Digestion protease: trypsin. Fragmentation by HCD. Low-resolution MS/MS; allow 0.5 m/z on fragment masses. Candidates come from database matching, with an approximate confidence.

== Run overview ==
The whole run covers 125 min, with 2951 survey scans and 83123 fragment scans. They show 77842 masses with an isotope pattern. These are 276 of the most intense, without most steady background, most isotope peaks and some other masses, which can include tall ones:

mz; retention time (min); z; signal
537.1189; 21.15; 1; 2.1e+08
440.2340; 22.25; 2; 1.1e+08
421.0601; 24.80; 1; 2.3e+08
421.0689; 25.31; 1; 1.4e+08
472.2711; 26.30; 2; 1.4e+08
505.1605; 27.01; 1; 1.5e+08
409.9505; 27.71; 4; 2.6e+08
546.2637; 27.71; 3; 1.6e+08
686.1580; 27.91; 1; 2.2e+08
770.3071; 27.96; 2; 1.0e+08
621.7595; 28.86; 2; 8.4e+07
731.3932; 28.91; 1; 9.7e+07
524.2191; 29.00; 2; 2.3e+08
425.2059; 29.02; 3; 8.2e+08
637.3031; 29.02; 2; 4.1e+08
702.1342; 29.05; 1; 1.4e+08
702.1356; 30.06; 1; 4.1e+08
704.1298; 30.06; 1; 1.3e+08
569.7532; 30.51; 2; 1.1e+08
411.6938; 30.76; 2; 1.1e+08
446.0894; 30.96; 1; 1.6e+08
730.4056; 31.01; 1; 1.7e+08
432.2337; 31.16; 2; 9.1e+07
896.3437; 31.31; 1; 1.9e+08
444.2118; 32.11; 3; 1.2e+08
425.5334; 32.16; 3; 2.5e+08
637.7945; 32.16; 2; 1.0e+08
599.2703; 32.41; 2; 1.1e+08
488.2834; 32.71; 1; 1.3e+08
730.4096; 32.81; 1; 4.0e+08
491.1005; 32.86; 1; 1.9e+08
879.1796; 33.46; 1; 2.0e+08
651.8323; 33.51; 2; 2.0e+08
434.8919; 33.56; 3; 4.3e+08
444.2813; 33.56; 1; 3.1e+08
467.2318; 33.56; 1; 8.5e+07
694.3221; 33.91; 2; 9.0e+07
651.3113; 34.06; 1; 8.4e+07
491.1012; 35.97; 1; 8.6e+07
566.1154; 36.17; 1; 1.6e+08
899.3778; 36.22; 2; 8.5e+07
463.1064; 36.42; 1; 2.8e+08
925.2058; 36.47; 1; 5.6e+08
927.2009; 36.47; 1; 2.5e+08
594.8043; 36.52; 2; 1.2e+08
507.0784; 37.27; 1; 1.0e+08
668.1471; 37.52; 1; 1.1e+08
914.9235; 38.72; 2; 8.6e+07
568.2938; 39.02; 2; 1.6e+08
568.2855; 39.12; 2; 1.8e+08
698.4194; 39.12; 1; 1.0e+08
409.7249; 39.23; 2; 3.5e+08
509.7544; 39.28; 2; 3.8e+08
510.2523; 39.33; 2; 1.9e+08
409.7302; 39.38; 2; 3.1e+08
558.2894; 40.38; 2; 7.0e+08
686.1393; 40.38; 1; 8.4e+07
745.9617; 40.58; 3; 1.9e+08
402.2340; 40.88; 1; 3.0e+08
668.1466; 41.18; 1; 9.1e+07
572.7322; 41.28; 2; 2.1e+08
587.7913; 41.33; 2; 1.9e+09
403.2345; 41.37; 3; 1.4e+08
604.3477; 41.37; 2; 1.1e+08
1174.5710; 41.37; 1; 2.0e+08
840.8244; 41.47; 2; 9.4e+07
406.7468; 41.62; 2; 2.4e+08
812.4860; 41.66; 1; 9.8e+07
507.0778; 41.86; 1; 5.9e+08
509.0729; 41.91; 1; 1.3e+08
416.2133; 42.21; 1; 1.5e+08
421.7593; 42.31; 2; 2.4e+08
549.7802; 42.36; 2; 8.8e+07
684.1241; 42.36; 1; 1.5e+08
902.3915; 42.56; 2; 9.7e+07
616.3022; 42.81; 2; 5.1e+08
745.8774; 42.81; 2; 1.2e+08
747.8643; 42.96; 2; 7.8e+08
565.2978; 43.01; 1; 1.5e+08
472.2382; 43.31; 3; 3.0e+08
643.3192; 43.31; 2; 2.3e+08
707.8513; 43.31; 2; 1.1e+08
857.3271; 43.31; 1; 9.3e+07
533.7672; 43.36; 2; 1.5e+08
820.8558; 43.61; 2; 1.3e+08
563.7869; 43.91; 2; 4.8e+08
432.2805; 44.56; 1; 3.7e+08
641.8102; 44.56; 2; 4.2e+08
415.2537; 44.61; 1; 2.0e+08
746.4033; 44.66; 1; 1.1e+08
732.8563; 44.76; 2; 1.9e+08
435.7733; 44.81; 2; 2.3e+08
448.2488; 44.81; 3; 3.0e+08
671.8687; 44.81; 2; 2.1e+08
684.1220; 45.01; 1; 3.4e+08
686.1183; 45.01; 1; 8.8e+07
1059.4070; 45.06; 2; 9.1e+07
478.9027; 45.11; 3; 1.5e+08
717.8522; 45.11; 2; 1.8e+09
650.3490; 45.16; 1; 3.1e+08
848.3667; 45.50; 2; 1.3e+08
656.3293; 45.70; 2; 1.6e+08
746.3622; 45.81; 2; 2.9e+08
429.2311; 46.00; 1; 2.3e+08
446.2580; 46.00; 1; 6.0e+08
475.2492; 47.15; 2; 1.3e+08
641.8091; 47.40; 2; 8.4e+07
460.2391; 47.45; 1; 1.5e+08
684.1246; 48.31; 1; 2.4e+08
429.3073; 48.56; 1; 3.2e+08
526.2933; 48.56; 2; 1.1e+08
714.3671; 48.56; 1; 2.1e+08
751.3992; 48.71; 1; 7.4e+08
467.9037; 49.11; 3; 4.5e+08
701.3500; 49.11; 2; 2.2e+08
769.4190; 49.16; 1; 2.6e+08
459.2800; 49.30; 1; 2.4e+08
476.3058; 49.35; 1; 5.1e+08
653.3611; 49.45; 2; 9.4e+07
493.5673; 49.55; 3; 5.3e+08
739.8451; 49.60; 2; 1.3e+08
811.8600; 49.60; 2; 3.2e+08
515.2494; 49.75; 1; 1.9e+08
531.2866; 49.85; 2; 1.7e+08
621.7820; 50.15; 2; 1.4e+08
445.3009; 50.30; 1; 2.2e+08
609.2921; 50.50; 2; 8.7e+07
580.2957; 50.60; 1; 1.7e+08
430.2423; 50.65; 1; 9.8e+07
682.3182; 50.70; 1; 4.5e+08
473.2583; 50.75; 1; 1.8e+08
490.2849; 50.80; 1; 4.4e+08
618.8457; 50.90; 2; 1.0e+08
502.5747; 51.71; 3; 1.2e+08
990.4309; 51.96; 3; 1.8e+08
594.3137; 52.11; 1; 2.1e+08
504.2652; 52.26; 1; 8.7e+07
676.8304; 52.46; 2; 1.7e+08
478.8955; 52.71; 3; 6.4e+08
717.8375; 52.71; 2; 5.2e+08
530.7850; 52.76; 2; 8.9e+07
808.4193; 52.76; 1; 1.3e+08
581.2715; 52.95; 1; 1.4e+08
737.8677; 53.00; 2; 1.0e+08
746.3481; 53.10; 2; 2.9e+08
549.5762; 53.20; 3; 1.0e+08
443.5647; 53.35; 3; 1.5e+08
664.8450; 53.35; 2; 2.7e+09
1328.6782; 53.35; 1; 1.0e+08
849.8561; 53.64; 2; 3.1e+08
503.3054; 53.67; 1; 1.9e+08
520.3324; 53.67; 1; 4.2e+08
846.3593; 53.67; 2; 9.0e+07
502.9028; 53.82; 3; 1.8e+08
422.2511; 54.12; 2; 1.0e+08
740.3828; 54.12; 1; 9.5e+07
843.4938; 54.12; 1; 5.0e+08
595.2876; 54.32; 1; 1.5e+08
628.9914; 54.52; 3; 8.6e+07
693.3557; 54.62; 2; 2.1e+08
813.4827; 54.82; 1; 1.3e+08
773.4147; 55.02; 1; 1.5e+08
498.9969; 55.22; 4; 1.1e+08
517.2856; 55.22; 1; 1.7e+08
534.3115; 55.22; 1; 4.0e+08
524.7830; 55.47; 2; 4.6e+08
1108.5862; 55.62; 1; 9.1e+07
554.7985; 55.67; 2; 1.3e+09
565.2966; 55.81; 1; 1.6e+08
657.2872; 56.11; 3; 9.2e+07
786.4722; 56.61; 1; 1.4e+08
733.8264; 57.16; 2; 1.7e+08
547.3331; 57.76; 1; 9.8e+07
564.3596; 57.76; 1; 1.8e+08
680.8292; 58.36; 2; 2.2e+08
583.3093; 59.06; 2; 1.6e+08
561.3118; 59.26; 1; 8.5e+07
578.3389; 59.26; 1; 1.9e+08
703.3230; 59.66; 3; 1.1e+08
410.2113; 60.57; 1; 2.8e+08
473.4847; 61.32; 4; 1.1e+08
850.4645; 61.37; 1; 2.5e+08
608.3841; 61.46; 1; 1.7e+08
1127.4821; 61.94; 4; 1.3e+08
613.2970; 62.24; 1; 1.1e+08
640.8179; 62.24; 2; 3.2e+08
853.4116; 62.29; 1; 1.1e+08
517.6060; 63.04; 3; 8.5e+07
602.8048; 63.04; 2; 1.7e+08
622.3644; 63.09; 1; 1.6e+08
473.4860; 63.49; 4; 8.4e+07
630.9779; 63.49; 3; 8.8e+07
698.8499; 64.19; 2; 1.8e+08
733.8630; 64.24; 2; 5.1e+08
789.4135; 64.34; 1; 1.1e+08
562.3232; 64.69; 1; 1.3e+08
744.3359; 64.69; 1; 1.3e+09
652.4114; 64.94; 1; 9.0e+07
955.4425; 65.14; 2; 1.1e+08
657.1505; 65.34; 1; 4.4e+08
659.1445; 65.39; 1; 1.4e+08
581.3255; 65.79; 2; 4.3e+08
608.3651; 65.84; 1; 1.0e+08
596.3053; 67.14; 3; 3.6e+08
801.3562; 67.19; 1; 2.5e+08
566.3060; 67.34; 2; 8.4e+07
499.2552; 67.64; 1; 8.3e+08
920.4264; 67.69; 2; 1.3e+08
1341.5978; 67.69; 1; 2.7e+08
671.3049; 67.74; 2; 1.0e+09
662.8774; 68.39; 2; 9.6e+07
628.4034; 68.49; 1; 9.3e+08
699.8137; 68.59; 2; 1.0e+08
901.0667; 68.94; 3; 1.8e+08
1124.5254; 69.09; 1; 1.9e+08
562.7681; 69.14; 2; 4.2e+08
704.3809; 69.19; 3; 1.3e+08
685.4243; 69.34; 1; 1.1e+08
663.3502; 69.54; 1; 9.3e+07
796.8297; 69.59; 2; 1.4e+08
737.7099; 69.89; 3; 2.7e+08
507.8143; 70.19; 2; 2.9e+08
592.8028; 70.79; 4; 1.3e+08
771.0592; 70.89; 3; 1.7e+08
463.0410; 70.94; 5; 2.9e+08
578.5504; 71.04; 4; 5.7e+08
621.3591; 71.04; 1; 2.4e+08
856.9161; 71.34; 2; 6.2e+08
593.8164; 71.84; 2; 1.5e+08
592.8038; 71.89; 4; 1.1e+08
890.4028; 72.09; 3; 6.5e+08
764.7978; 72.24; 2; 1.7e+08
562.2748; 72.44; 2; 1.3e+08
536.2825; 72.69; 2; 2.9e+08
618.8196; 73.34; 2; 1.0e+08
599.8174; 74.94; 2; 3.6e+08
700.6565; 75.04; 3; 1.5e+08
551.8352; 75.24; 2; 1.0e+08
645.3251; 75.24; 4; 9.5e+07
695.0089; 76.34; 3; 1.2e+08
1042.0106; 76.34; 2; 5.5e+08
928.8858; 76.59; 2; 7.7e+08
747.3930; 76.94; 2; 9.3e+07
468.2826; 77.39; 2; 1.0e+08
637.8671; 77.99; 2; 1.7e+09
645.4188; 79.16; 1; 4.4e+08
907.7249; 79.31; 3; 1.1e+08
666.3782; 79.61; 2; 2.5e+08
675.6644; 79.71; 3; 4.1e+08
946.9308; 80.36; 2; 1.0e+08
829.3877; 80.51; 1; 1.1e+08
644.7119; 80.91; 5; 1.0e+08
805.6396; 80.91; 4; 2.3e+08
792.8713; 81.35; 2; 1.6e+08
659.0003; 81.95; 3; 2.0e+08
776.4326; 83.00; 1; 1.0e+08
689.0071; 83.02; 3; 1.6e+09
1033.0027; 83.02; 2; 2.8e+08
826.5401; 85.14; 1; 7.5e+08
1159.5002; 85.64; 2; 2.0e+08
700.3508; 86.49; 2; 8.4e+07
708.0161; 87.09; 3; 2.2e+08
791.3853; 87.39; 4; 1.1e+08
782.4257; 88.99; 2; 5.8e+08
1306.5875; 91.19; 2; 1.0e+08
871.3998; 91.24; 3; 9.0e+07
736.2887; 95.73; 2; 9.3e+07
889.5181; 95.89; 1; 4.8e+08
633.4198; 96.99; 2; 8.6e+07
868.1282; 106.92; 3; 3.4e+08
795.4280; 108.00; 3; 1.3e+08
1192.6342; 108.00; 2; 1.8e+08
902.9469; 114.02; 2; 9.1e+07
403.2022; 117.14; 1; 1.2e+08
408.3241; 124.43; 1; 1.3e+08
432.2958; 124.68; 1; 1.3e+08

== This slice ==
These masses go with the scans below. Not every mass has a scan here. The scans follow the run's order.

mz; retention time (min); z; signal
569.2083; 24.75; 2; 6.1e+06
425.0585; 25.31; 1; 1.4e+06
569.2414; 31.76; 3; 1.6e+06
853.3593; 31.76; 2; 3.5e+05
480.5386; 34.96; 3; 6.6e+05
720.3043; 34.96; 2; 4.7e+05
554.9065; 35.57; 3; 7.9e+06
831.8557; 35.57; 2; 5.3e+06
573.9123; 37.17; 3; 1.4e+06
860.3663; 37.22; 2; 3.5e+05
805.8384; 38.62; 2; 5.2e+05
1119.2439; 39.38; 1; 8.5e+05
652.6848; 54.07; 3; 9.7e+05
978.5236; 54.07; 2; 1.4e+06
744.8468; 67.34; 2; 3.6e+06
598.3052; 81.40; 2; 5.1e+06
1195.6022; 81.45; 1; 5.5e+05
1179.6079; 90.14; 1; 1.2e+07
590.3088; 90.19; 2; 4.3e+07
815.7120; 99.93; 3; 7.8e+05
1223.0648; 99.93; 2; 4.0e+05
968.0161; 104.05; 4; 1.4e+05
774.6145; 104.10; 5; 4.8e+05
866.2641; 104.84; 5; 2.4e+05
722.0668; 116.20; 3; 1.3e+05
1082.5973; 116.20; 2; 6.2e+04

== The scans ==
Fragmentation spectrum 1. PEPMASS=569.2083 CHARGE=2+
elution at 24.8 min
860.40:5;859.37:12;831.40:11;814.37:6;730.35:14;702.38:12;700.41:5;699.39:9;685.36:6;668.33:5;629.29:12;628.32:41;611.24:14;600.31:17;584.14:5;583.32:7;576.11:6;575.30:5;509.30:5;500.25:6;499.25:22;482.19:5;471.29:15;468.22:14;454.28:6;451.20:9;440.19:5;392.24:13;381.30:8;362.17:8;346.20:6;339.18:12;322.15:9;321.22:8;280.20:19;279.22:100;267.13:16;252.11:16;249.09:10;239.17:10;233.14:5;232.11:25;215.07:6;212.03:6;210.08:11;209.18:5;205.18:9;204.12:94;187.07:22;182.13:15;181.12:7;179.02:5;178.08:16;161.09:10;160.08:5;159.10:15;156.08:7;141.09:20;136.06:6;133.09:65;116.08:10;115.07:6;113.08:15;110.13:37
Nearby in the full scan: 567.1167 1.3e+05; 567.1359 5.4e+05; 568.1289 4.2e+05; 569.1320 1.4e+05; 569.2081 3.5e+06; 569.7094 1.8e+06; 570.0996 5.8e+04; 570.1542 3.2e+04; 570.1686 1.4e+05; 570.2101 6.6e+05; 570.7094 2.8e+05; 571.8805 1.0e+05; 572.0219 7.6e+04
Explained peaks: 182.13 (y1); 279.22 (y2); 232.11 (b2); 392.24 (b3); 730.35 (b6); 859.37 (b7); 575.30 (b5-H2O); 133.09 (a1); 204.12 (a2); 451.20 (a4); 831.40 (a7); 110.13 (immonium H); 136.06 (immonium Y); 860.40 (b7 isotope)
Candidate: C[+57.0215]AC[+57.0215]SNHEPY [98%]

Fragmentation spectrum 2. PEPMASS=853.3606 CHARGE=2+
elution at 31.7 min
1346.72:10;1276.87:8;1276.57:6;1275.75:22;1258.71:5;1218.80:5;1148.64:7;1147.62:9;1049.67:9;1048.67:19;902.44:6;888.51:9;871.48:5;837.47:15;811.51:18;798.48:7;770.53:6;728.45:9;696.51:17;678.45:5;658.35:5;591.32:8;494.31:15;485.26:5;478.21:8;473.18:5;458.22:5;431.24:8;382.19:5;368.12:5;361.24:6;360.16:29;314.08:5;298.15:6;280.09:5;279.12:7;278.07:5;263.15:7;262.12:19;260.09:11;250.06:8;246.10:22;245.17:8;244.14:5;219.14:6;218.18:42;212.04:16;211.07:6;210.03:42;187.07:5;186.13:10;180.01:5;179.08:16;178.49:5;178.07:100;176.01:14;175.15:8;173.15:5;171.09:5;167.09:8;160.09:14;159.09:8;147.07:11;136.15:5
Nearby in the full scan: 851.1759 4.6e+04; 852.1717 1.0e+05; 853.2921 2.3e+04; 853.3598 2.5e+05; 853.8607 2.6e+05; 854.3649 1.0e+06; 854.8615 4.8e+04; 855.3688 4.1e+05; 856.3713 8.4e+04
Explained peaks: 262.12 (y2); 478.21 (y4); 591.32 (y5); 728.45 (y6); 888.51 (y7); 1048.67 (y8); 1147.62 (y9); 1218.80 (y10); 1275.75 (y11); 1346.72 (y12); 175.15 (b1); 246.10 (b2); 360.16 (b3); 431.24 (b4); 658.35 (b7); 244.14 (y2-H2O); 245.17 (y2-NH3); 871.48 (y7-NH3); 1258.71 (y11-NH3); 218.18 (a2); 147.07 (y1 or a1); 361.24 (b3 isotope); 1049.67 (y8 isotope); 1148.64 (y9 isotope); 1276.57 (y11 isotope)
Candidate: [+43.0058]-MANAGAVC[+57.0215]C[+57.0215]HLSEDK [85%]

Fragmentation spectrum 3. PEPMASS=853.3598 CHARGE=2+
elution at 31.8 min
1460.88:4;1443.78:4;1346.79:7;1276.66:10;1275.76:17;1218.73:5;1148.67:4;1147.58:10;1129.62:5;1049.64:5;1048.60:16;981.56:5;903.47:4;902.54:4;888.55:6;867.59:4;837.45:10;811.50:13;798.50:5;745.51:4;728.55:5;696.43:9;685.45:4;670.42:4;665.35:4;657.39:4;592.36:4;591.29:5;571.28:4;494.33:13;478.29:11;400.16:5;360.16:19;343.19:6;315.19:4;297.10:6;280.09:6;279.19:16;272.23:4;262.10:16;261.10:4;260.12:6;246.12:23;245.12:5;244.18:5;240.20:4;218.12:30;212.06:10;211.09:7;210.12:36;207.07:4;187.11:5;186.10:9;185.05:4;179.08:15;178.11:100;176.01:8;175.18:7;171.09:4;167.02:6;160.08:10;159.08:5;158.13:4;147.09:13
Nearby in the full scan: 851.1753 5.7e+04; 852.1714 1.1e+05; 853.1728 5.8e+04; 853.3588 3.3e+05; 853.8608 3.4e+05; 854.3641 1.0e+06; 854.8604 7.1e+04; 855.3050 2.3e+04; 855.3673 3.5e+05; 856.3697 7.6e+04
Same precursor as scan 2 and at about the same time. Shared peaks include scan 2's y5, y6, y7, y8, y9, y10, y11 and y12.
Explained peaks: 262.10 (y2); 478.29 (y4); 591.29 (y5); 728.55 (y6); 888.55 (y7); 1048.60 (y8); 1147.58 (y9); 1218.73 (y10); 1275.76 (y11); 1346.79 (y12); 1460.88 (y13); 175.18 (b1); 246.12 (b2); 360.16 (b3); 244.18 (y2-H2O); 245.12 (y2-NH3); 1129.62 (y9-H2O); 1443.78 (y13-NH3); 343.19 (b3-NH3); 218.12 (a2); 147.09 (a1 or y1); 1049.64 (y8 isotope); 1148.67 (y9 isotope); 1276.66 (y11 isotope)
Candidate: [+43.0058]-MANAGAVC[+57.0215]C[+57.0215]HLSEDK [85%]

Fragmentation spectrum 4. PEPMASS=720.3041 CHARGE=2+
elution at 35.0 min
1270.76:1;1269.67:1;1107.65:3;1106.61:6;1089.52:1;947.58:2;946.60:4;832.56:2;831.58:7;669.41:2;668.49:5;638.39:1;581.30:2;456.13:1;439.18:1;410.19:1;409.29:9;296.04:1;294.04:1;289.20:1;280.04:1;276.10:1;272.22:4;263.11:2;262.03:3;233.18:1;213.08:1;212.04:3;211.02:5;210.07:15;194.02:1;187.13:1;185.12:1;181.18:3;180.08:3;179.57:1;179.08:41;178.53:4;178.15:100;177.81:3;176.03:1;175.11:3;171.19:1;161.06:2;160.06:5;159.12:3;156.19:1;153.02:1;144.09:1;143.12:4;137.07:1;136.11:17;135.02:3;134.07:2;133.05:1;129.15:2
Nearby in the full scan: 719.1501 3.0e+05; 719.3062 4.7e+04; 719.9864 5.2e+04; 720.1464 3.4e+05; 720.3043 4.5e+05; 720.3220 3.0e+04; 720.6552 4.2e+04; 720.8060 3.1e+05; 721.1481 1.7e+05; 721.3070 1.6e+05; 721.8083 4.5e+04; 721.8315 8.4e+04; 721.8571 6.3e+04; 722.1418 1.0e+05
Explained peaks: 175.11 (y1); 272.22 (y2); 409.29 (y3); 668.49 (y6); 946.60 (y8); 1106.61 (y9); 143.12 (a2); 136.11 (immonium Y); 410.19 (y3 isotope); 669.41 (y6 isotope); 947.58 (y8 isotope); 1107.65 (y9 isotope)
Candidate: GLYC[+57.0215]DYSGDHPR [99%]

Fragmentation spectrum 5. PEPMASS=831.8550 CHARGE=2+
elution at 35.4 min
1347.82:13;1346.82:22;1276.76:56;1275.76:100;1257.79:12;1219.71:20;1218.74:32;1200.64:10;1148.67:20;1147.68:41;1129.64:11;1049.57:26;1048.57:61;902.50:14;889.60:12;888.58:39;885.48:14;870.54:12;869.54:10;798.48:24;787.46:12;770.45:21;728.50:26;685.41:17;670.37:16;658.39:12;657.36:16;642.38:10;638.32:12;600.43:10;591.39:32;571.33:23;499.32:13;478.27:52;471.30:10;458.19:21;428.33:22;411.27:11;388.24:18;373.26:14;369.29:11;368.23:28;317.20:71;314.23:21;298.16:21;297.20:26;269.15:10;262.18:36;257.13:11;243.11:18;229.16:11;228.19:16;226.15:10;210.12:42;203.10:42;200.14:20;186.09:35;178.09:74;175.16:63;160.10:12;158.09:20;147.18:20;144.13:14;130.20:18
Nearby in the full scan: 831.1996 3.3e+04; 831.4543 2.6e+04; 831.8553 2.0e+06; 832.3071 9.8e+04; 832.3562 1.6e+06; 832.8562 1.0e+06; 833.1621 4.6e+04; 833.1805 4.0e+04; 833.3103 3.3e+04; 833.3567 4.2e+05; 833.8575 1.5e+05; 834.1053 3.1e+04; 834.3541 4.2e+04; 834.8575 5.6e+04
Against scan 3, this peptide measures about 43.01 Da lighter. The peaks in common include that scan's y5, y6, y7, y8, y9, y10, y11 and y12. Moved by the same mass: that scan's b2 to 203.10, b3 to 317.20.
Explained peaks: 147.18 (y1); 262.18 (y2); 478.27 (y4); 591.39 (y5); 728.50 (y6); 888.58 (y7); 1048.57 (y8); 1147.68 (y9); 1218.74 (y10); 1275.76 (y11); 638.32 (y11²⁺); 1346.82 (y12); 203.10 (b2); 317.20 (b3); 388.24 (b4); 130.20 (y1-NH3); 373.26 (y3-H2O); 870.54 (y7-H2O); 1129.64 (y9-H2O); 1200.64 (y10-H2O); 428.33 (b5-NH3); 499.32 (b6-NH3); 175.16 (a2); 889.60 (y7 isotope); 1049.57 (y8 isotope); 1148.67 (y9 isotope); 1219.71 (y10 isotope); 1276.76 (y11 isotope); 1347.82 (y12 isotope)
Candidate: MANAGAVC[+57.0215]C[+57.0215]HLSEDK [99%]

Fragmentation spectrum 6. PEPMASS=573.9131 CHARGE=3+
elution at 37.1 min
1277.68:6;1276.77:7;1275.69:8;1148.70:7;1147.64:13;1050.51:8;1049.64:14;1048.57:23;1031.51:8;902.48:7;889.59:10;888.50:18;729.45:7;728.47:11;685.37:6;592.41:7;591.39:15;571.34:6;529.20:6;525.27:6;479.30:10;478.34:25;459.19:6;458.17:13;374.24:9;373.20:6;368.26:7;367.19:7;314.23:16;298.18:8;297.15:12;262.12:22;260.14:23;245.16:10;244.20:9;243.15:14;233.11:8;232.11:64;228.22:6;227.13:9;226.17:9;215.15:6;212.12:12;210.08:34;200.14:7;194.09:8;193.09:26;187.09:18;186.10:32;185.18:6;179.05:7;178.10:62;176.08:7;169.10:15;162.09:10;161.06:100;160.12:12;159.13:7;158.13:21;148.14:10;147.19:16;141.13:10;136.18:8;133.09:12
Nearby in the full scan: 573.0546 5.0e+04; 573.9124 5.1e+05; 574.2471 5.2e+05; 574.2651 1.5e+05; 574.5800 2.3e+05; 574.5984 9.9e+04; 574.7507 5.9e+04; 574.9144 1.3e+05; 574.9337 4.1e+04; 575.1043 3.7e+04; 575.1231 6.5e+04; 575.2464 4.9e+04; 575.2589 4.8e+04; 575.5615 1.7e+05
Compared with scan 5, this peptide measures about 57.02 Da heavier. Shared peaks include scan 5's y2, y4, y5, y6, y7, y8, y9 and y11. Moved by the same mass: scan 5's b2 to 260.14, b3 to 374.24.
Explained peaks: 147.19 (y1); 262.12 (y2); 478.34 (y4); 591.39 (y5); 728.47 (y6); 888.50 (y7); 297.15 (y7³⁺); 1048.57 (y8); 1147.64 (y9); 1275.69 (y11); 260.14 (b2); 374.24 (b3); 245.16 (y2-NH3); 373.20 (y3-H2O); 1031.51 (y8-NH3); 161.06 (a1); 232.11 (a2); 479.30 (y4 isotope); 592.41 (y5 isotope); 729.45 (y6 isotope); 889.59 (y7 isotope); 1049.64 (y8 isotope); 1148.70 (y9 isotope); 1276.77 (y11 isotope)
Candidate: [+57.0215]-MANAGAVC[+57.0215]C[+57.0215]HLSEDK [65%]; else M[+57.0215]ANAGAVC[+57.0215]C[+57.0215]HLSEDK [5%]

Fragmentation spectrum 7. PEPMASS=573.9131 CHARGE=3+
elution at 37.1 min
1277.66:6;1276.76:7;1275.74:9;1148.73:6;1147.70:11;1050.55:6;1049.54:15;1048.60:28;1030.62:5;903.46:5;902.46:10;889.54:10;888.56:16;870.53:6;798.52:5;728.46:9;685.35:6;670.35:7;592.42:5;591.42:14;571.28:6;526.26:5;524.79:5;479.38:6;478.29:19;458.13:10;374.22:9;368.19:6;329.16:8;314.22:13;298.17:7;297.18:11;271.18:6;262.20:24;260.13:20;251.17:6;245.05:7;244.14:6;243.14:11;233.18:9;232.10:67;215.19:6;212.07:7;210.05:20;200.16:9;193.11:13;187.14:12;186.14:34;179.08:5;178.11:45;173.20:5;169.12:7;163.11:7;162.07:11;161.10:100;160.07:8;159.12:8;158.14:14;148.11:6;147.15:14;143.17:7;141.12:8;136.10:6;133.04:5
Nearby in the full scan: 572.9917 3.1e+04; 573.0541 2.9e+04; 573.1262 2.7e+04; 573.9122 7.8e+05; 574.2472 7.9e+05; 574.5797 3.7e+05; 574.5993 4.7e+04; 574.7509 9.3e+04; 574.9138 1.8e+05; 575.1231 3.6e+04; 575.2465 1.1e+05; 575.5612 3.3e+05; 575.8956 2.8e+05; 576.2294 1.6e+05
Relative to scan 5, the neutral mass is about 57.02 Da heavier. The peaks in common include that scan's y2, y4, y5, y6, y7, y8, y9 and y11. Moved by the same mass: that scan's b2 to 260.13, b3 to 374.22.
Explained peaks: 147.15 (y1); 262.20 (y2); 478.29 (y4); 591.42 (y5); 728.46 (y6); 888.56 (y7); 297.18 (y7³⁺); 1048.60 (y8); 524.79 (y8²⁺); 1147.70 (y9); 1275.74 (y11); 260.13 (b2); 374.22 (b3); 870.53 (y7-H2O); 1030.62 (y8-H2O); 161.10 (a1); 232.10 (a2); 479.38 (y4 isotope); 592.42 (y5 isotope); 889.54 (y7 isotope); 1049.54 (y8 isotope); 1148.73 (y9 isotope); 1276.76 (y11 isotope)
Candidate: [+57.0215]-MANAGAVC[+57.0215]C[+57.0215]HLSEDK [65%]; else M[+57.0215]ANAGAVC[+57.0215]C[+57.0215]HLSEDK [5%]

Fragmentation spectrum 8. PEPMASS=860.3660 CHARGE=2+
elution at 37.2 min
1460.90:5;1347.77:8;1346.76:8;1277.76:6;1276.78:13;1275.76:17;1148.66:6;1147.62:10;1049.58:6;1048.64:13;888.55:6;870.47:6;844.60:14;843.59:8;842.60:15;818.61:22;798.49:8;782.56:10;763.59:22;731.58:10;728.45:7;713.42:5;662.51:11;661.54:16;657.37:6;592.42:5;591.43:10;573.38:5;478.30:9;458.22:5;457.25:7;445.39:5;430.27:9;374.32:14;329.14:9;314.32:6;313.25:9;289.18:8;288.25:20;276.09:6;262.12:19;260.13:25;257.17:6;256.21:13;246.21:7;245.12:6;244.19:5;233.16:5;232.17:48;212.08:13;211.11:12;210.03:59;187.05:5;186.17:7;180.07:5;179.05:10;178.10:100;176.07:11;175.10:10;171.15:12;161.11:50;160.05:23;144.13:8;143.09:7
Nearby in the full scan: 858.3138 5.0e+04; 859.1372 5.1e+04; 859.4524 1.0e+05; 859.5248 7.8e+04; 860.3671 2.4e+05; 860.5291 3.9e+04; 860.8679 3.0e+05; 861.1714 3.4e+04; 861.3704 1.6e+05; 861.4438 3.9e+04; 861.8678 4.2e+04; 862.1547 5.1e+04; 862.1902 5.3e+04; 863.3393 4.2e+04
Relative to scan 5, the neutral mass is about 57.02 Da heavier. The peaks in common include scan 5's y4, y5, y6, y7, y8, y9, y11 and y12. Moved by the same mass: scan 5's b2 to 260.13, b3 to 374.32, b4 to 445.39.
Explained peaks: 262.12 (y2); 478.30 (y4); 591.43 (y5); 728.45 (y6); 888.55 (y7); 1048.64 (y8); 1147.62 (y9); 1275.76 (y11); 1346.76 (y12); 1460.90 (y13); 260.13 (b2); 374.32 (b3); 445.39 (b4); 244.19 (y2-H2O); 245.12 (y2-NH3); 870.47 (y7-H2O); 161.11 (a1); 232.17 (a2); 592.42 (y5 isotope); 1049.58 (y8 isotope); 1148.66 (y9 isotope); 1276.78 (y11 isotope); 1347.77 (y12 isotope)
Candidate: [+57.0215]-MANAGAVC[+57.0215]C[+57.0215]HLSEDK [60%]; else M[+57.0215]ANAGAVC[+57.0215]C[+57.0215]HLSEDK [15%]

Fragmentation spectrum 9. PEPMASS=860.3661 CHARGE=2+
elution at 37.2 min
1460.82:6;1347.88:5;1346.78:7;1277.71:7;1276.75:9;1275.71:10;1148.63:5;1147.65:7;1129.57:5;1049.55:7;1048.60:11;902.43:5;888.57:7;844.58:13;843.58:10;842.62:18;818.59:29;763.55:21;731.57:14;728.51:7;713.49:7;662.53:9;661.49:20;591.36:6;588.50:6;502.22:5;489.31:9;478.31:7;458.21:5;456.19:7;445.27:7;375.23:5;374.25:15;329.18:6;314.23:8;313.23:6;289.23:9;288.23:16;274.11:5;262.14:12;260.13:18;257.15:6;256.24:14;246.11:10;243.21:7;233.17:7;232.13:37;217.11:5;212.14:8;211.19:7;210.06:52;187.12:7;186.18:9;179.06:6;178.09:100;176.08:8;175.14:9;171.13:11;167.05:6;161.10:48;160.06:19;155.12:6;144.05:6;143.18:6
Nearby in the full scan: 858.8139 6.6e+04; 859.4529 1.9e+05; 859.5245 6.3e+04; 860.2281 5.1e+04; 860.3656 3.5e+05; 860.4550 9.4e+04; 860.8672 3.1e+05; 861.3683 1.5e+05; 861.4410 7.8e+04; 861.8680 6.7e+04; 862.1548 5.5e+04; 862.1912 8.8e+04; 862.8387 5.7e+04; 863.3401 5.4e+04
Relative to scan 5, this peptide measures about 57.02 Da heavier. The peaks in common include scan 5's y4, y5, y6, y7, y8, y9, y11 and y12. Shifted by that mass: that scan's b2 to 260.13, b3 to 374.25, b4 to 445.27.
Explained peaks: 262.14 (y2); 478.31 (y4); 591.36 (y5); 728.51 (y6); 888.57 (y7); 1048.60 (y8); 1147.65 (y9); 1275.71 (y11); 1346.78 (y12); 1460.82 (y13); 260.13 (b2); 374.25 (b3); 445.27 (b4); 502.22 (b5); 161.10 (a1); 232.13 (a2); 375.23 (b3 isotope); 1049.55 (y8 isotope); 1148.63 (y9 isotope); 1276.75 (y11 isotope); 1347.88 (y12 isotope)
Candidate: [+57.0215]-MANAGAVC[+57.0215]C[+57.0215]HLSEDK [55%]; else M[+57.0215]ANAGAVC[+57.0215]C[+57.0215]HLSEDK [15%]

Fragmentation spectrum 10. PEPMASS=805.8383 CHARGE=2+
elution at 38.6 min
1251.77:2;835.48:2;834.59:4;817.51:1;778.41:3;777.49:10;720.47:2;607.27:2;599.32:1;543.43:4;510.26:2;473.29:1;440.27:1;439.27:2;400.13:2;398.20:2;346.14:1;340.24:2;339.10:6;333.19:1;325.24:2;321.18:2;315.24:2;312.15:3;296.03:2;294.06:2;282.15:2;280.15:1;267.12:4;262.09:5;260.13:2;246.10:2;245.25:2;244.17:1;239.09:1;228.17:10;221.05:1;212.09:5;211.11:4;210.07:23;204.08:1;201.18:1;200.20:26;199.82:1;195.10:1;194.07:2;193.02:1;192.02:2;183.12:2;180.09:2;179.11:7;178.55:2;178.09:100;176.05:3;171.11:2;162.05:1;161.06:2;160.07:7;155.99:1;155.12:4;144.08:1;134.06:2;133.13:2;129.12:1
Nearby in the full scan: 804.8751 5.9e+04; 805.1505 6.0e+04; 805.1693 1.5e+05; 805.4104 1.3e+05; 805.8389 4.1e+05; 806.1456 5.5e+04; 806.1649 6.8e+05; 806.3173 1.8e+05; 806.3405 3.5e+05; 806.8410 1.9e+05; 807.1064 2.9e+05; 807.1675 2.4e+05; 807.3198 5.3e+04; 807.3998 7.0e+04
Explained peaks: 179.11 (y1); 339.10 (y2); 777.49 (y7); 267.12 (b2); 510.26 (b4); 720.47 (b6); 834.59 (b7); 778.41 (y7 isotope); 835.48 (b7 isotope)
Candidate: HEENPINPGVGQC[+57.0215]C[+57.0215] [90%]

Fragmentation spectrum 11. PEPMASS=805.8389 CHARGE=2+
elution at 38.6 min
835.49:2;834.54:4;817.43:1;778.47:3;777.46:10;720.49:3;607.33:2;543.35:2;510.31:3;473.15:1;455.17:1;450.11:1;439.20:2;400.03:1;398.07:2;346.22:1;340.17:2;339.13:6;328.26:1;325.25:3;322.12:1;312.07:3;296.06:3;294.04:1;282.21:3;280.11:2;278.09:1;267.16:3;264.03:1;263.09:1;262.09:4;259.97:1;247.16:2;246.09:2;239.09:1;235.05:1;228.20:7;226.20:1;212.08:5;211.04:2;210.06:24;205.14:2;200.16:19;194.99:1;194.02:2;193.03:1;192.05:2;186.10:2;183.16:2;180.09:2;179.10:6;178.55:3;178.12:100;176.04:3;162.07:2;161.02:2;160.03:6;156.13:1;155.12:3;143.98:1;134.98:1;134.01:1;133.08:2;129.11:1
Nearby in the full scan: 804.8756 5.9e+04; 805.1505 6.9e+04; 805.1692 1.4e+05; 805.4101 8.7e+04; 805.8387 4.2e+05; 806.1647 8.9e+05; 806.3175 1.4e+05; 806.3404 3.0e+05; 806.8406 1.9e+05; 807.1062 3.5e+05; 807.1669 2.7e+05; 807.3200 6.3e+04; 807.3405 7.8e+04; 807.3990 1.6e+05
Same precursor as scan 10 and at about the same time. Recurring here: that scan's b2, b4, b6, b7, y1, y2 and y7.
Explained peaks: 179.10 (y1); 339.13 (y2); 777.46 (y7); 267.16 (b2); 510.31 (b4); 607.33 (b5); 720.49 (b6); 834.54 (b7); 778.47 (y7 isotope); 835.49 (b7 isotope)
Candidate: HEENPINPGVGQC[+57.0215]C[+57.0215] [85%]

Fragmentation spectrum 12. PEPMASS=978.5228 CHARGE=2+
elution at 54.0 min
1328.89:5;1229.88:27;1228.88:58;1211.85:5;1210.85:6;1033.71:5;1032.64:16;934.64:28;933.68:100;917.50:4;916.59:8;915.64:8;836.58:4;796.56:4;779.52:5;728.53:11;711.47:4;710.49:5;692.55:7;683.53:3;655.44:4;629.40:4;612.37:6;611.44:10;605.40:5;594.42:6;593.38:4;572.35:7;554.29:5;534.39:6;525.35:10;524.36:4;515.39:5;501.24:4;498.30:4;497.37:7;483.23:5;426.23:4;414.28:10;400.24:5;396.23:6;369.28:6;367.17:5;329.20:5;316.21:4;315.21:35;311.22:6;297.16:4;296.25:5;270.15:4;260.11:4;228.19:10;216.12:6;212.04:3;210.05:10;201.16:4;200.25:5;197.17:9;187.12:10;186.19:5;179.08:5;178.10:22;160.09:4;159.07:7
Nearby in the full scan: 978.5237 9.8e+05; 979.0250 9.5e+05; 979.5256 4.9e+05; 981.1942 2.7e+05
Explained peaks: 534.39 (y5); 605.40 (y6); 692.55 (y7); 779.52 (y8); 836.58 (y9); 933.68 (y10); 1032.64 (y11); 1228.88 (y13); 187.12 (b2); 315.21 (b3); 414.28 (b4); 515.39 (b5); 629.40 (b6); 728.53 (b7); 915.64 (y10-H2O); 1210.85 (y13-H2O); 396.23 (b4-H2O); 497.37 (b5-H2O); 611.44 (b6-H2O); 710.49 (b7-H2O); 934.64 (y10 isotope); 1033.71 (y11 isotope); 1229.88 (y13 isotope)
Candidate: SVQVTNVPVVPGSSATATNK [99%]

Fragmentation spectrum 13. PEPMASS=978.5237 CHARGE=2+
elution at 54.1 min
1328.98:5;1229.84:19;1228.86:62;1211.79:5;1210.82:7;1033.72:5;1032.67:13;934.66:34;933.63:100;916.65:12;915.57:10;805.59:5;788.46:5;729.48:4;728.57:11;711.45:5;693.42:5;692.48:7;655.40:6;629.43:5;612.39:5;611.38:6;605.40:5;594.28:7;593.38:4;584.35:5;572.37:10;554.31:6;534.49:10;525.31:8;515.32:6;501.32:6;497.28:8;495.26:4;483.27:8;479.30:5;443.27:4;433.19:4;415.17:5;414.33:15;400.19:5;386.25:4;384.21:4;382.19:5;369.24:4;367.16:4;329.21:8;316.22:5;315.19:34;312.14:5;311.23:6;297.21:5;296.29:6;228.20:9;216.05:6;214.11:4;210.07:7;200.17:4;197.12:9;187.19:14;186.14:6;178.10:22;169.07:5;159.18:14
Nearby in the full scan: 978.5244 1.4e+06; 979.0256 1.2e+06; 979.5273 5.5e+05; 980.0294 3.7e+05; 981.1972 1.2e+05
Same precursor as scan 12 and at about the same time. Recurring here: that scan's b6, b7, y5, y6, y7, y10, y11 and y13.
Explained peaks: 534.49 (y5); 605.40 (y6); 692.48 (y7); 933.63 (y10); 1032.67 (y11); 1228.86 (y13); 187.19 (b2); 315.19 (b3); 414.33 (b4); 515.32 (b5); 629.43 (b6); 728.57 (b7); 915.57 (y10-H2O); 916.65 (y10-NH3); 1210.82 (y13-H2O); 611.38 (b6-H2O); 711.45 (b7-NH3); 159.18 (a2); 415.17 (b4 isotope); 729.48 (b7 isotope); 934.66 (y10 isotope); 1033.72 (y11 isotope); 1229.84 (y13 isotope)
Candidate: SVQVTNVPVVPGSSATATNK [99%]

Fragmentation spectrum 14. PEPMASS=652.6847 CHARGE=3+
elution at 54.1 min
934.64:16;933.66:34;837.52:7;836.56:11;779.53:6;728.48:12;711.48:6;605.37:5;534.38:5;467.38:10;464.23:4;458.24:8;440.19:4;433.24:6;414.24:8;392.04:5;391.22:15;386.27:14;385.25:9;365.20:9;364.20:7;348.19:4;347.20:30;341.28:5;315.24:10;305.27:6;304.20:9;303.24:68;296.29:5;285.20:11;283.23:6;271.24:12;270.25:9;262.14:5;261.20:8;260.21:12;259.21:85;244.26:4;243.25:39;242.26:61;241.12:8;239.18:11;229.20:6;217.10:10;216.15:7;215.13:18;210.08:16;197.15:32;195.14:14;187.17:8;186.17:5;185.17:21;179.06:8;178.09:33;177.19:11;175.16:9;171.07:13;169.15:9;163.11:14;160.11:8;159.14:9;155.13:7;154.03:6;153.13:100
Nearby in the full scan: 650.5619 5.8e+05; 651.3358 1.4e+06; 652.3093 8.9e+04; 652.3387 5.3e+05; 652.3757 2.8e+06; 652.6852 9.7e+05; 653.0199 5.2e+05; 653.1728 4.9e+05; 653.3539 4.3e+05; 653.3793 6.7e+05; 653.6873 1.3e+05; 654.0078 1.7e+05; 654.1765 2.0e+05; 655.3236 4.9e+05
The same neutral mass as scan 13, at another charge and at about the same time. Recurring here: scan 13's b2, b3, b4, b7, y5, y6 and y10.
Explained peaks: 433.24 (y4); 534.38 (y5); 605.37 (y6); 303.24 (y6²⁺); 779.53 (y8); 836.56 (y9); 933.66 (y10); 467.38 (y10²⁺); 187.17 (b2); 315.24 (b3); 414.24 (b4); 728.48 (b7); 169.15 (b2-H2O); 711.48 (b7-NH3); 159.14 (a2); 837.52 (y9 isotope); 934.64 (y10 isotope)
Candidate: SVQVTNVPVVPGSSATATNK [99%]

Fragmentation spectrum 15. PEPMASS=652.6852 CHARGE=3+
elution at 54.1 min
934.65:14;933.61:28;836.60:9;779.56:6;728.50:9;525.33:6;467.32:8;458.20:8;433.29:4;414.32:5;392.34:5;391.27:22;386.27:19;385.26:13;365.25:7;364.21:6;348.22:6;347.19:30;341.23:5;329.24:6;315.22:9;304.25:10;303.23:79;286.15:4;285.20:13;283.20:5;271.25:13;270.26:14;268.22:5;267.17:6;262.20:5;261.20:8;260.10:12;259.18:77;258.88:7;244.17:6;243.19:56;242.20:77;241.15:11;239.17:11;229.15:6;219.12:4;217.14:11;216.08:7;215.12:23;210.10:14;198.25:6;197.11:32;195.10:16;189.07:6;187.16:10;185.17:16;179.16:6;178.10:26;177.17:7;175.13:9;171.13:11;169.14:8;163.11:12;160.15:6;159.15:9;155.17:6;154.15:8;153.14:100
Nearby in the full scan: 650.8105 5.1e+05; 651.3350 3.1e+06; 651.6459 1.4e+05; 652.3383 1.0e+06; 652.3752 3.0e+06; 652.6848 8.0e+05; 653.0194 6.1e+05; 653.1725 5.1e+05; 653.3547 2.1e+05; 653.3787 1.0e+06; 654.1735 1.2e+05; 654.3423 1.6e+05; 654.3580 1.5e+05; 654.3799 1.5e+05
The same neutral mass as scan 13, in a different charge state and at about the same time. The peaks in common include scan 13's b2, b3, b4, b7 and y10.
Explained peaks: 433.29 (y4); 217.14 (y4²⁺); 303.23 (y6²⁺); 779.56 (y8); 836.60 (y9); 933.61 (y10); 467.32 (y10²⁺); 187.16 (b2); 315.22 (b3); 414.32 (b4); 728.50 (b7); 169.14 (b2-H2O); 159.15 (a2); 386.27 (a4); 934.65 (y10 isotope)
Candidate: SVQVTNVPVVPGSSATATNK [99%]

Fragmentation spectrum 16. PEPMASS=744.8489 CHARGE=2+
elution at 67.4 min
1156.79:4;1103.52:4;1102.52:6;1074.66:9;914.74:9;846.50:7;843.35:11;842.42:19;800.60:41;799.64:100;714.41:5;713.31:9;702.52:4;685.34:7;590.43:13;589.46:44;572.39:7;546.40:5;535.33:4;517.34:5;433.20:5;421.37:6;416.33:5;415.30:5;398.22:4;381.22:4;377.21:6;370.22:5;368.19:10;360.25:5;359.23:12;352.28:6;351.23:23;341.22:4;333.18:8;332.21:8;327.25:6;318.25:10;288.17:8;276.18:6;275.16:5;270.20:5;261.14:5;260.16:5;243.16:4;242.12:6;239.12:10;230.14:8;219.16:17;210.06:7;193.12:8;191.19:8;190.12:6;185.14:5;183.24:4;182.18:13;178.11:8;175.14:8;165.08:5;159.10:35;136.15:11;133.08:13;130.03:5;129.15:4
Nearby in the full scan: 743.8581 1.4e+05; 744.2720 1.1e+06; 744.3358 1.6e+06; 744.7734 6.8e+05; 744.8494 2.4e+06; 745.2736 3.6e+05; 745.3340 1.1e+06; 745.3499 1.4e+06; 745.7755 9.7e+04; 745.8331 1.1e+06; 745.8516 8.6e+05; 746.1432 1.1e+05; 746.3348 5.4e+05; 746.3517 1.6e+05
Explained peaks: 175.14 (y1); 421.37 (y3); 589.46 (y5); 702.52 (y6); 799.64 (y7); 914.74 (y8); 1156.79 (y10); 333.18 (b3); 572.39 (y5-NH3); 590.43 (y5 isotope); 800.60 (y7 isotope)
Candidate: DGC[+57.0215]NQDPLPAFVR [99%]

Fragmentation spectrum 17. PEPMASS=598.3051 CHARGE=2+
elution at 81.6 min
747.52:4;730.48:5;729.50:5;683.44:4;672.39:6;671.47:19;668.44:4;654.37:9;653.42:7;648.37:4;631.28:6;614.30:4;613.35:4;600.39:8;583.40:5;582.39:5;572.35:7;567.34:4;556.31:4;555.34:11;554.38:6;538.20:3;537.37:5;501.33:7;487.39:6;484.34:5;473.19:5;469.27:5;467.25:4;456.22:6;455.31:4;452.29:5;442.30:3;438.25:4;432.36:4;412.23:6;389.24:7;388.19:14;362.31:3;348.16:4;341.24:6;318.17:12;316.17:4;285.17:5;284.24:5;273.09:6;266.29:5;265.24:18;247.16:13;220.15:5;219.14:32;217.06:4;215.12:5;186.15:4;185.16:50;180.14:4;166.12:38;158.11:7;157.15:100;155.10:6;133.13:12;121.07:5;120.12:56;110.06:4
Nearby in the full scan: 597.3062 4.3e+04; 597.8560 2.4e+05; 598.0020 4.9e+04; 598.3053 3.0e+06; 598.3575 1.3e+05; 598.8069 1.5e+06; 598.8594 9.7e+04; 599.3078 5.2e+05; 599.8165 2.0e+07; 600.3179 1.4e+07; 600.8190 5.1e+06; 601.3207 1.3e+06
Explained peaks: 166.12 (y1); 265.24 (y2); 412.23 (y3); 582.39 (y5); 185.16 (b2); 284.24 (b3); 671.47 (b7); 247.16 (y2-H2O); 653.42 (b7-H2O); 654.37 (b7-NH3); 157.15 (a2); 120.12 (immonium F); 672.39 (b7 isotope)
Candidate: AIVDTNGIM[+15.9949]VF [99%]

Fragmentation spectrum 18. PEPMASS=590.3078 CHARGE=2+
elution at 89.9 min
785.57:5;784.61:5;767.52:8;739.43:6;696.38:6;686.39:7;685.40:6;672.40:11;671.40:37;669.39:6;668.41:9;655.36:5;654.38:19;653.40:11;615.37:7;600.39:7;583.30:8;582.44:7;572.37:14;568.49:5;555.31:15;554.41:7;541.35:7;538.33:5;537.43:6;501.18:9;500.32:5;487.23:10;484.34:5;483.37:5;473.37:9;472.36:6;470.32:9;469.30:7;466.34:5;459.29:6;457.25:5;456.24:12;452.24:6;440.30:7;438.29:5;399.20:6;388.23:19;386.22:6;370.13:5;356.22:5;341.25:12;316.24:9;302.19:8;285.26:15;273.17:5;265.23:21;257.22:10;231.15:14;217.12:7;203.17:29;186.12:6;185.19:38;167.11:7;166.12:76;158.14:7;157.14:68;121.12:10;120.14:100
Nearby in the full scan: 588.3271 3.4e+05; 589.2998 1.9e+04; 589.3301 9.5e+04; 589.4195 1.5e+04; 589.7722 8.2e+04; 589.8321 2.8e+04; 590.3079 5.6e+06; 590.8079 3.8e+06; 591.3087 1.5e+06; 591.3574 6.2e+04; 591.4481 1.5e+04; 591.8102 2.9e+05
Compared with scan 17, this peptide measures about 15.99 Da lighter. Recurring here: that scan's b2, b7, y1 and y2.
Explained peaks: 166.12 (y1); 265.23 (y2); 185.19 (b2); 399.20 (b4); 500.32 (b5); 671.40 (b7); 784.61 (b8); 653.40 (b7-H2O); 654.38 (b7-NH3); 767.52 (b8-NH3); 157.14 (a2); 120.14 (immonium F); 655.36 (b7-NH3 isotope); 672.40 (b7 isotope)
Candidate: AIVDTNGIMVF [99%]

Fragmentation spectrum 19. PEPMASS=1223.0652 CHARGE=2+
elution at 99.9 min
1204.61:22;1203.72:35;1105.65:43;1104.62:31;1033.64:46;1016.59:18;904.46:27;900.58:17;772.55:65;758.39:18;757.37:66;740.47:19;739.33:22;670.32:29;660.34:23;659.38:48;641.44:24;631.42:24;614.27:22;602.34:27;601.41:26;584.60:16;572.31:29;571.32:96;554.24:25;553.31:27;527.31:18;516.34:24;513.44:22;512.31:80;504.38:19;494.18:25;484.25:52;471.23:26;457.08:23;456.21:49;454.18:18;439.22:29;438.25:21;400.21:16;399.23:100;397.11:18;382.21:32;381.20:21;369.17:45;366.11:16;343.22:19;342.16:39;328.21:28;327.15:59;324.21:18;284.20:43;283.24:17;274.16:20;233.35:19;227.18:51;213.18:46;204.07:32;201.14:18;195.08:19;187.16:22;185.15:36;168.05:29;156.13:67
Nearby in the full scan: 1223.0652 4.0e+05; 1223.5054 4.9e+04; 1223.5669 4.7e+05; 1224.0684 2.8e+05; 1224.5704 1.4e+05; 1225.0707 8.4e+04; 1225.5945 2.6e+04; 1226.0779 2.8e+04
Explained peaks: 156.13 (y1); 327.15 (y3); 456.21 (y4); 571.32 (y5); 670.32 (y6); 757.37 (y7); 904.46 (y8); 1033.64 (y9); 1104.62 (y10); 1203.72 (y11); 602.34 (y11²⁺); 342.16 (b3); 399.23 (b4); 512.31 (b5); 659.38 (b6); 772.55 (b7); 900.58 (b8); 438.25 (y4-H2O); 439.22 (y4-NH3); 553.31 (y5-H2O); 739.33 (y7-H2O); 324.21 (b3-H2O); 381.20 (b4-H2O); 641.44 (b6-H2O); 185.15 (a2); 631.42 (a6); 195.08 (b2-H2O or y2-H2O); 213.18 (y2 or b2); 400.21 (b4 isotope); 513.44 (b5 isotope); 572.31 (y5 isotope); 660.34 (b6 isotope); 758.39 (y7 isotope); 1204.61 (y11 isotope)
Candidate: DPEGLFLQDNIVAEFSVDENGH [99%]

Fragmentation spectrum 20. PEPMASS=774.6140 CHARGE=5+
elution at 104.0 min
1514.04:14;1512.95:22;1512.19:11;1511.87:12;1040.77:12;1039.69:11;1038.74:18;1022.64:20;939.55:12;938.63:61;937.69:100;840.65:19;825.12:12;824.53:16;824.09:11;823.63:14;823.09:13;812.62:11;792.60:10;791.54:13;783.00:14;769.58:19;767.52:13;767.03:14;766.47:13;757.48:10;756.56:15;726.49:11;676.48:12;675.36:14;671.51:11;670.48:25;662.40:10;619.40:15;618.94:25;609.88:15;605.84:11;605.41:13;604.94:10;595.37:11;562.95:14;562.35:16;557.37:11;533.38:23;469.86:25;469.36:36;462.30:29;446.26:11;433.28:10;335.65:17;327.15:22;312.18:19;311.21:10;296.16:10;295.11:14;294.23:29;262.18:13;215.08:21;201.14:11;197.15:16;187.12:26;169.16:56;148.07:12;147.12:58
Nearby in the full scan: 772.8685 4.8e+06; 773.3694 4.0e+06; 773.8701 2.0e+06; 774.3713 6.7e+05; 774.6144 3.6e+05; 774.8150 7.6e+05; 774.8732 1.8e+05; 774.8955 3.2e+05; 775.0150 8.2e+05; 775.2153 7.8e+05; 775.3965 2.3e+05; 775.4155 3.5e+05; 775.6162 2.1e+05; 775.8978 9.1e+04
Explained peaks: 147.12 (y1); 262.18 (y2); 462.30 (y4); 533.38 (y5); 670.48 (y6); 769.58 (y7); 840.65 (y8); 937.69 (y9); 469.36 (y9²⁺); 1038.74 (y10); 1511.87 (y14); 756.56 (y14²⁺); 215.08 (b2); 312.18 (b3); 557.37 (b10²⁺); 197.15 (b2-H2O); 294.23 (b3-H2O); 187.12 (a2); 671.51 (y6 isotope); 938.63 (y9 isotope); 1039.69 (y10 isotope)
Candidate: VDPVNFKLLSHSLLVTLAC[+57.0215]HLPNDFTPAVHASLDK [90%]

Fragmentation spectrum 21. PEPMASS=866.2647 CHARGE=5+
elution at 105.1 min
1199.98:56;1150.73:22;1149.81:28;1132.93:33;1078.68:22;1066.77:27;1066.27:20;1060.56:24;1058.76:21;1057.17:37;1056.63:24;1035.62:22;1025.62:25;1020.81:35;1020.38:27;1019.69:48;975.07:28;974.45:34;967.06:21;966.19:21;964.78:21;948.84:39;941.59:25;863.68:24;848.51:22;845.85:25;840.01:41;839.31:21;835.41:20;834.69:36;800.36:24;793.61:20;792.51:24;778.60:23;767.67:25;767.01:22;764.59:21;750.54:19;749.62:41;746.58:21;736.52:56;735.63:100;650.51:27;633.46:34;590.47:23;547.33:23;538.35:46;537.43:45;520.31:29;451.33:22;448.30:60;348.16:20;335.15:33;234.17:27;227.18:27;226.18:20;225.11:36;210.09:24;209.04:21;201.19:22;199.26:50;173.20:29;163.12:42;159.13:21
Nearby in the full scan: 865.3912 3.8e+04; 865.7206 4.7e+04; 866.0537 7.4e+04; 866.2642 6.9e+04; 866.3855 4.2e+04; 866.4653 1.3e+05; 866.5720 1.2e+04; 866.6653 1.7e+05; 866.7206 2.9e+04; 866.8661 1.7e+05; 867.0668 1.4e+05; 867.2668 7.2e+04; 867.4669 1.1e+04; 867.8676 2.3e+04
Explained peaks: 234.17 (y2); 335.15 (y3); 448.30 (y4); 225.11 (y4²⁺); 547.33 (y5); 735.63 (y7); 834.69 (y8); 948.84 (y9); 1019.69 (y10); 1132.93 (y11); 966.19 (y18²⁺); 227.18 (b2); 451.33 (b4); 538.35 (b5); 764.59 (b7); 863.68 (b8); 964.78 (b9); 941.59 (b17²⁺); 1149.81 (b21²⁺); 974.45 (b27³⁺); 633.46 (b6-H2O); 746.58 (b7-H2O); 199.26 (a2); 845.85 (b23³⁺ or b8-H2O); 736.52 (y7 isotope)
Candidate: LLSHSLLVTLAC[+57.0215]HHPSDFTPAVHASLDKFLANVSTVLTSK [99%]

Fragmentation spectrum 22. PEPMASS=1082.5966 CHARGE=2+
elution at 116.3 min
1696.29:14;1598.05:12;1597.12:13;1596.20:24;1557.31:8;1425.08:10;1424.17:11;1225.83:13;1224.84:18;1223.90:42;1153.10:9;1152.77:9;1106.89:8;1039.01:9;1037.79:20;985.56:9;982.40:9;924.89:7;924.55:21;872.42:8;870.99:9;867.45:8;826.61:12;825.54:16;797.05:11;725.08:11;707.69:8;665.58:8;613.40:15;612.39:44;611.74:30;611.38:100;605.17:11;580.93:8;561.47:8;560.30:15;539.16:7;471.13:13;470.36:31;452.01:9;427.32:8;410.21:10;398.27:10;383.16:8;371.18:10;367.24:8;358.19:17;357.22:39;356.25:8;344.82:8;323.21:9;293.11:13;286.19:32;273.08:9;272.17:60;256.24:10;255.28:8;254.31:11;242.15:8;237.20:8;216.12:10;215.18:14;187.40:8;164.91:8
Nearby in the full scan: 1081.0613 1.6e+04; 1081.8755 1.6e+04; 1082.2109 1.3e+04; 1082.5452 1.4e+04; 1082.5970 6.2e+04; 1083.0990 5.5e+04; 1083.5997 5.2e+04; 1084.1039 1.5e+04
Explained peaks: 272.17 (y2); 611.38 (y5); 825.54 (y7); 924.55 (y8); 1037.79 (y9); 1152.77 (y10); 1223.90 (y11); 215.18 (b2); 286.19 (b3); 357.22 (b4); 470.36 (b5); 254.31 (y2-H2O); 383.16 (y3-H2O); 1224.84 (y11 isotope)
Candidate: DVAAIVGDSIADLVTLPLEPR [99%]

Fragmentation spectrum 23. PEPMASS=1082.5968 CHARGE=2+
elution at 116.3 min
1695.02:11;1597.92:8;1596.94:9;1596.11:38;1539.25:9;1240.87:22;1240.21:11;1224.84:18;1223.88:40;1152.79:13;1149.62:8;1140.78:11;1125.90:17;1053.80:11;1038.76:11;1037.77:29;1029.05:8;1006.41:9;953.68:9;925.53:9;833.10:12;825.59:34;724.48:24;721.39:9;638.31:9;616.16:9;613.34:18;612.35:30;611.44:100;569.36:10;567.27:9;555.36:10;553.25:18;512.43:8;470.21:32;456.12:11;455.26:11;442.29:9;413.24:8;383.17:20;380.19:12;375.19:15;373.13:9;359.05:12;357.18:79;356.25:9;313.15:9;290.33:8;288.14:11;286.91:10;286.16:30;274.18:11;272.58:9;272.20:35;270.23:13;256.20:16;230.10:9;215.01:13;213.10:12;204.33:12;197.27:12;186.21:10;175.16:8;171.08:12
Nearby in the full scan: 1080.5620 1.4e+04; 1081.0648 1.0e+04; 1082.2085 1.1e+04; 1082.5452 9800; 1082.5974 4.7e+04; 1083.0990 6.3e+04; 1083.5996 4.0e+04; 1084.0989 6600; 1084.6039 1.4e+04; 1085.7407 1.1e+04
The same precursor as scan 22 and at about the same time. Shared peaks include that scan's b4, b5, y2, y5, y7, y9, y10 and y11.
Explained peaks: 175.16 (y1); 272.20 (y2); 611.44 (y5); 724.48 (y6); 825.59 (y7); 1037.77 (y9); 1152.79 (y10); 1223.88 (y11); 1596.11 (y15); 1695.02 (y16); 215.01 (b2); 286.16 (b3); 357.18 (b4); 470.21 (b5); 569.36 (b6); 1240.87 (b13); 197.27 (b2-H2O); 442.29 (a5); 612.35 (y5 isotope); 1038.76 (y9 isotope); 1224.84 (y11 isotope); 1596.94 (y15 isotope)
Candidate: DVAAIVGDSIADLVTLPLEPR [99%]

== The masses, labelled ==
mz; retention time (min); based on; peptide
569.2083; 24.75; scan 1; C[+57.0215]AC[+57.0215]SNHEPY
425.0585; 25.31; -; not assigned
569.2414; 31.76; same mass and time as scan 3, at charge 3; [+43.0058]-MANAGAVC[+57.0215]C[+57.0215]HLSEDK
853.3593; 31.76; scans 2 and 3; [+43.0058]-MANAGAVC[+57.0215]C[+57.0215]HLSEDK
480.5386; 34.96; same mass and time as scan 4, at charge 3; GLYC[+57.0215]DYSGDHPR
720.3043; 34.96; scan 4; GLYC[+57.0215]DYSGDHPR
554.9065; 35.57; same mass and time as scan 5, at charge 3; MANAGAVC[+57.0215]C[+57.0215]HLSEDK
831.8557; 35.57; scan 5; MANAGAVC[+57.0215]C[+57.0215]HLSEDK
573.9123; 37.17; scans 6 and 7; [+57.0215]-MANAGAVC[+57.0215]C[+57.0215]HLSEDK (uncertain)
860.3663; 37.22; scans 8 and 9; [+57.0215]-MANAGAVC[+57.0215]C[+57.0215]HLSEDK (uncertain)
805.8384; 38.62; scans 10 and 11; HEENPINPGVGQC[+57.0215]C[+57.0215]
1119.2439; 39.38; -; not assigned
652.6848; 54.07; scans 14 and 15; SVQVTNVPVVPGSSATATNK
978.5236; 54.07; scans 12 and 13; SVQVTNVPVVPGSSATATNK
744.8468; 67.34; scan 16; DGC[+57.0215]NQDPLPAFVR
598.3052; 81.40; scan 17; AIVDTNGIM[+15.9949]VF
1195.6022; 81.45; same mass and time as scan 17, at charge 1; AIVDTNGIM[+15.9949]VF
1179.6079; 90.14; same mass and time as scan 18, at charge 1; AIVDTNGIMVF
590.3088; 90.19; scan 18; AIVDTNGIMVF
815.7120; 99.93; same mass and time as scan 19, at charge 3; DPEGLFLQDNIVAEFSVDENGH
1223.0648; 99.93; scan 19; DPEGLFLQDNIVAEFSVDENGH
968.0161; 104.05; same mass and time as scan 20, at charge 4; VDPVNFKLLSHSLLVTLAC[+57.0215]HLPNDFTPAVHASLDK
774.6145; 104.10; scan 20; VDPVNFKLLSHSLLVTLAC[+57.0215]HLPNDFTPAVHASLDK
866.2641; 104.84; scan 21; LLSHSLLVTLAC[+57.0215]HHPSDFTPAVHASLDKFLANVSTVLTSK
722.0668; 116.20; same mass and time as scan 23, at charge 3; DVAAIVGDSIADLVTLPLEPR
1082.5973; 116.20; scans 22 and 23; DVAAIVGDSIADLVTLPLEPR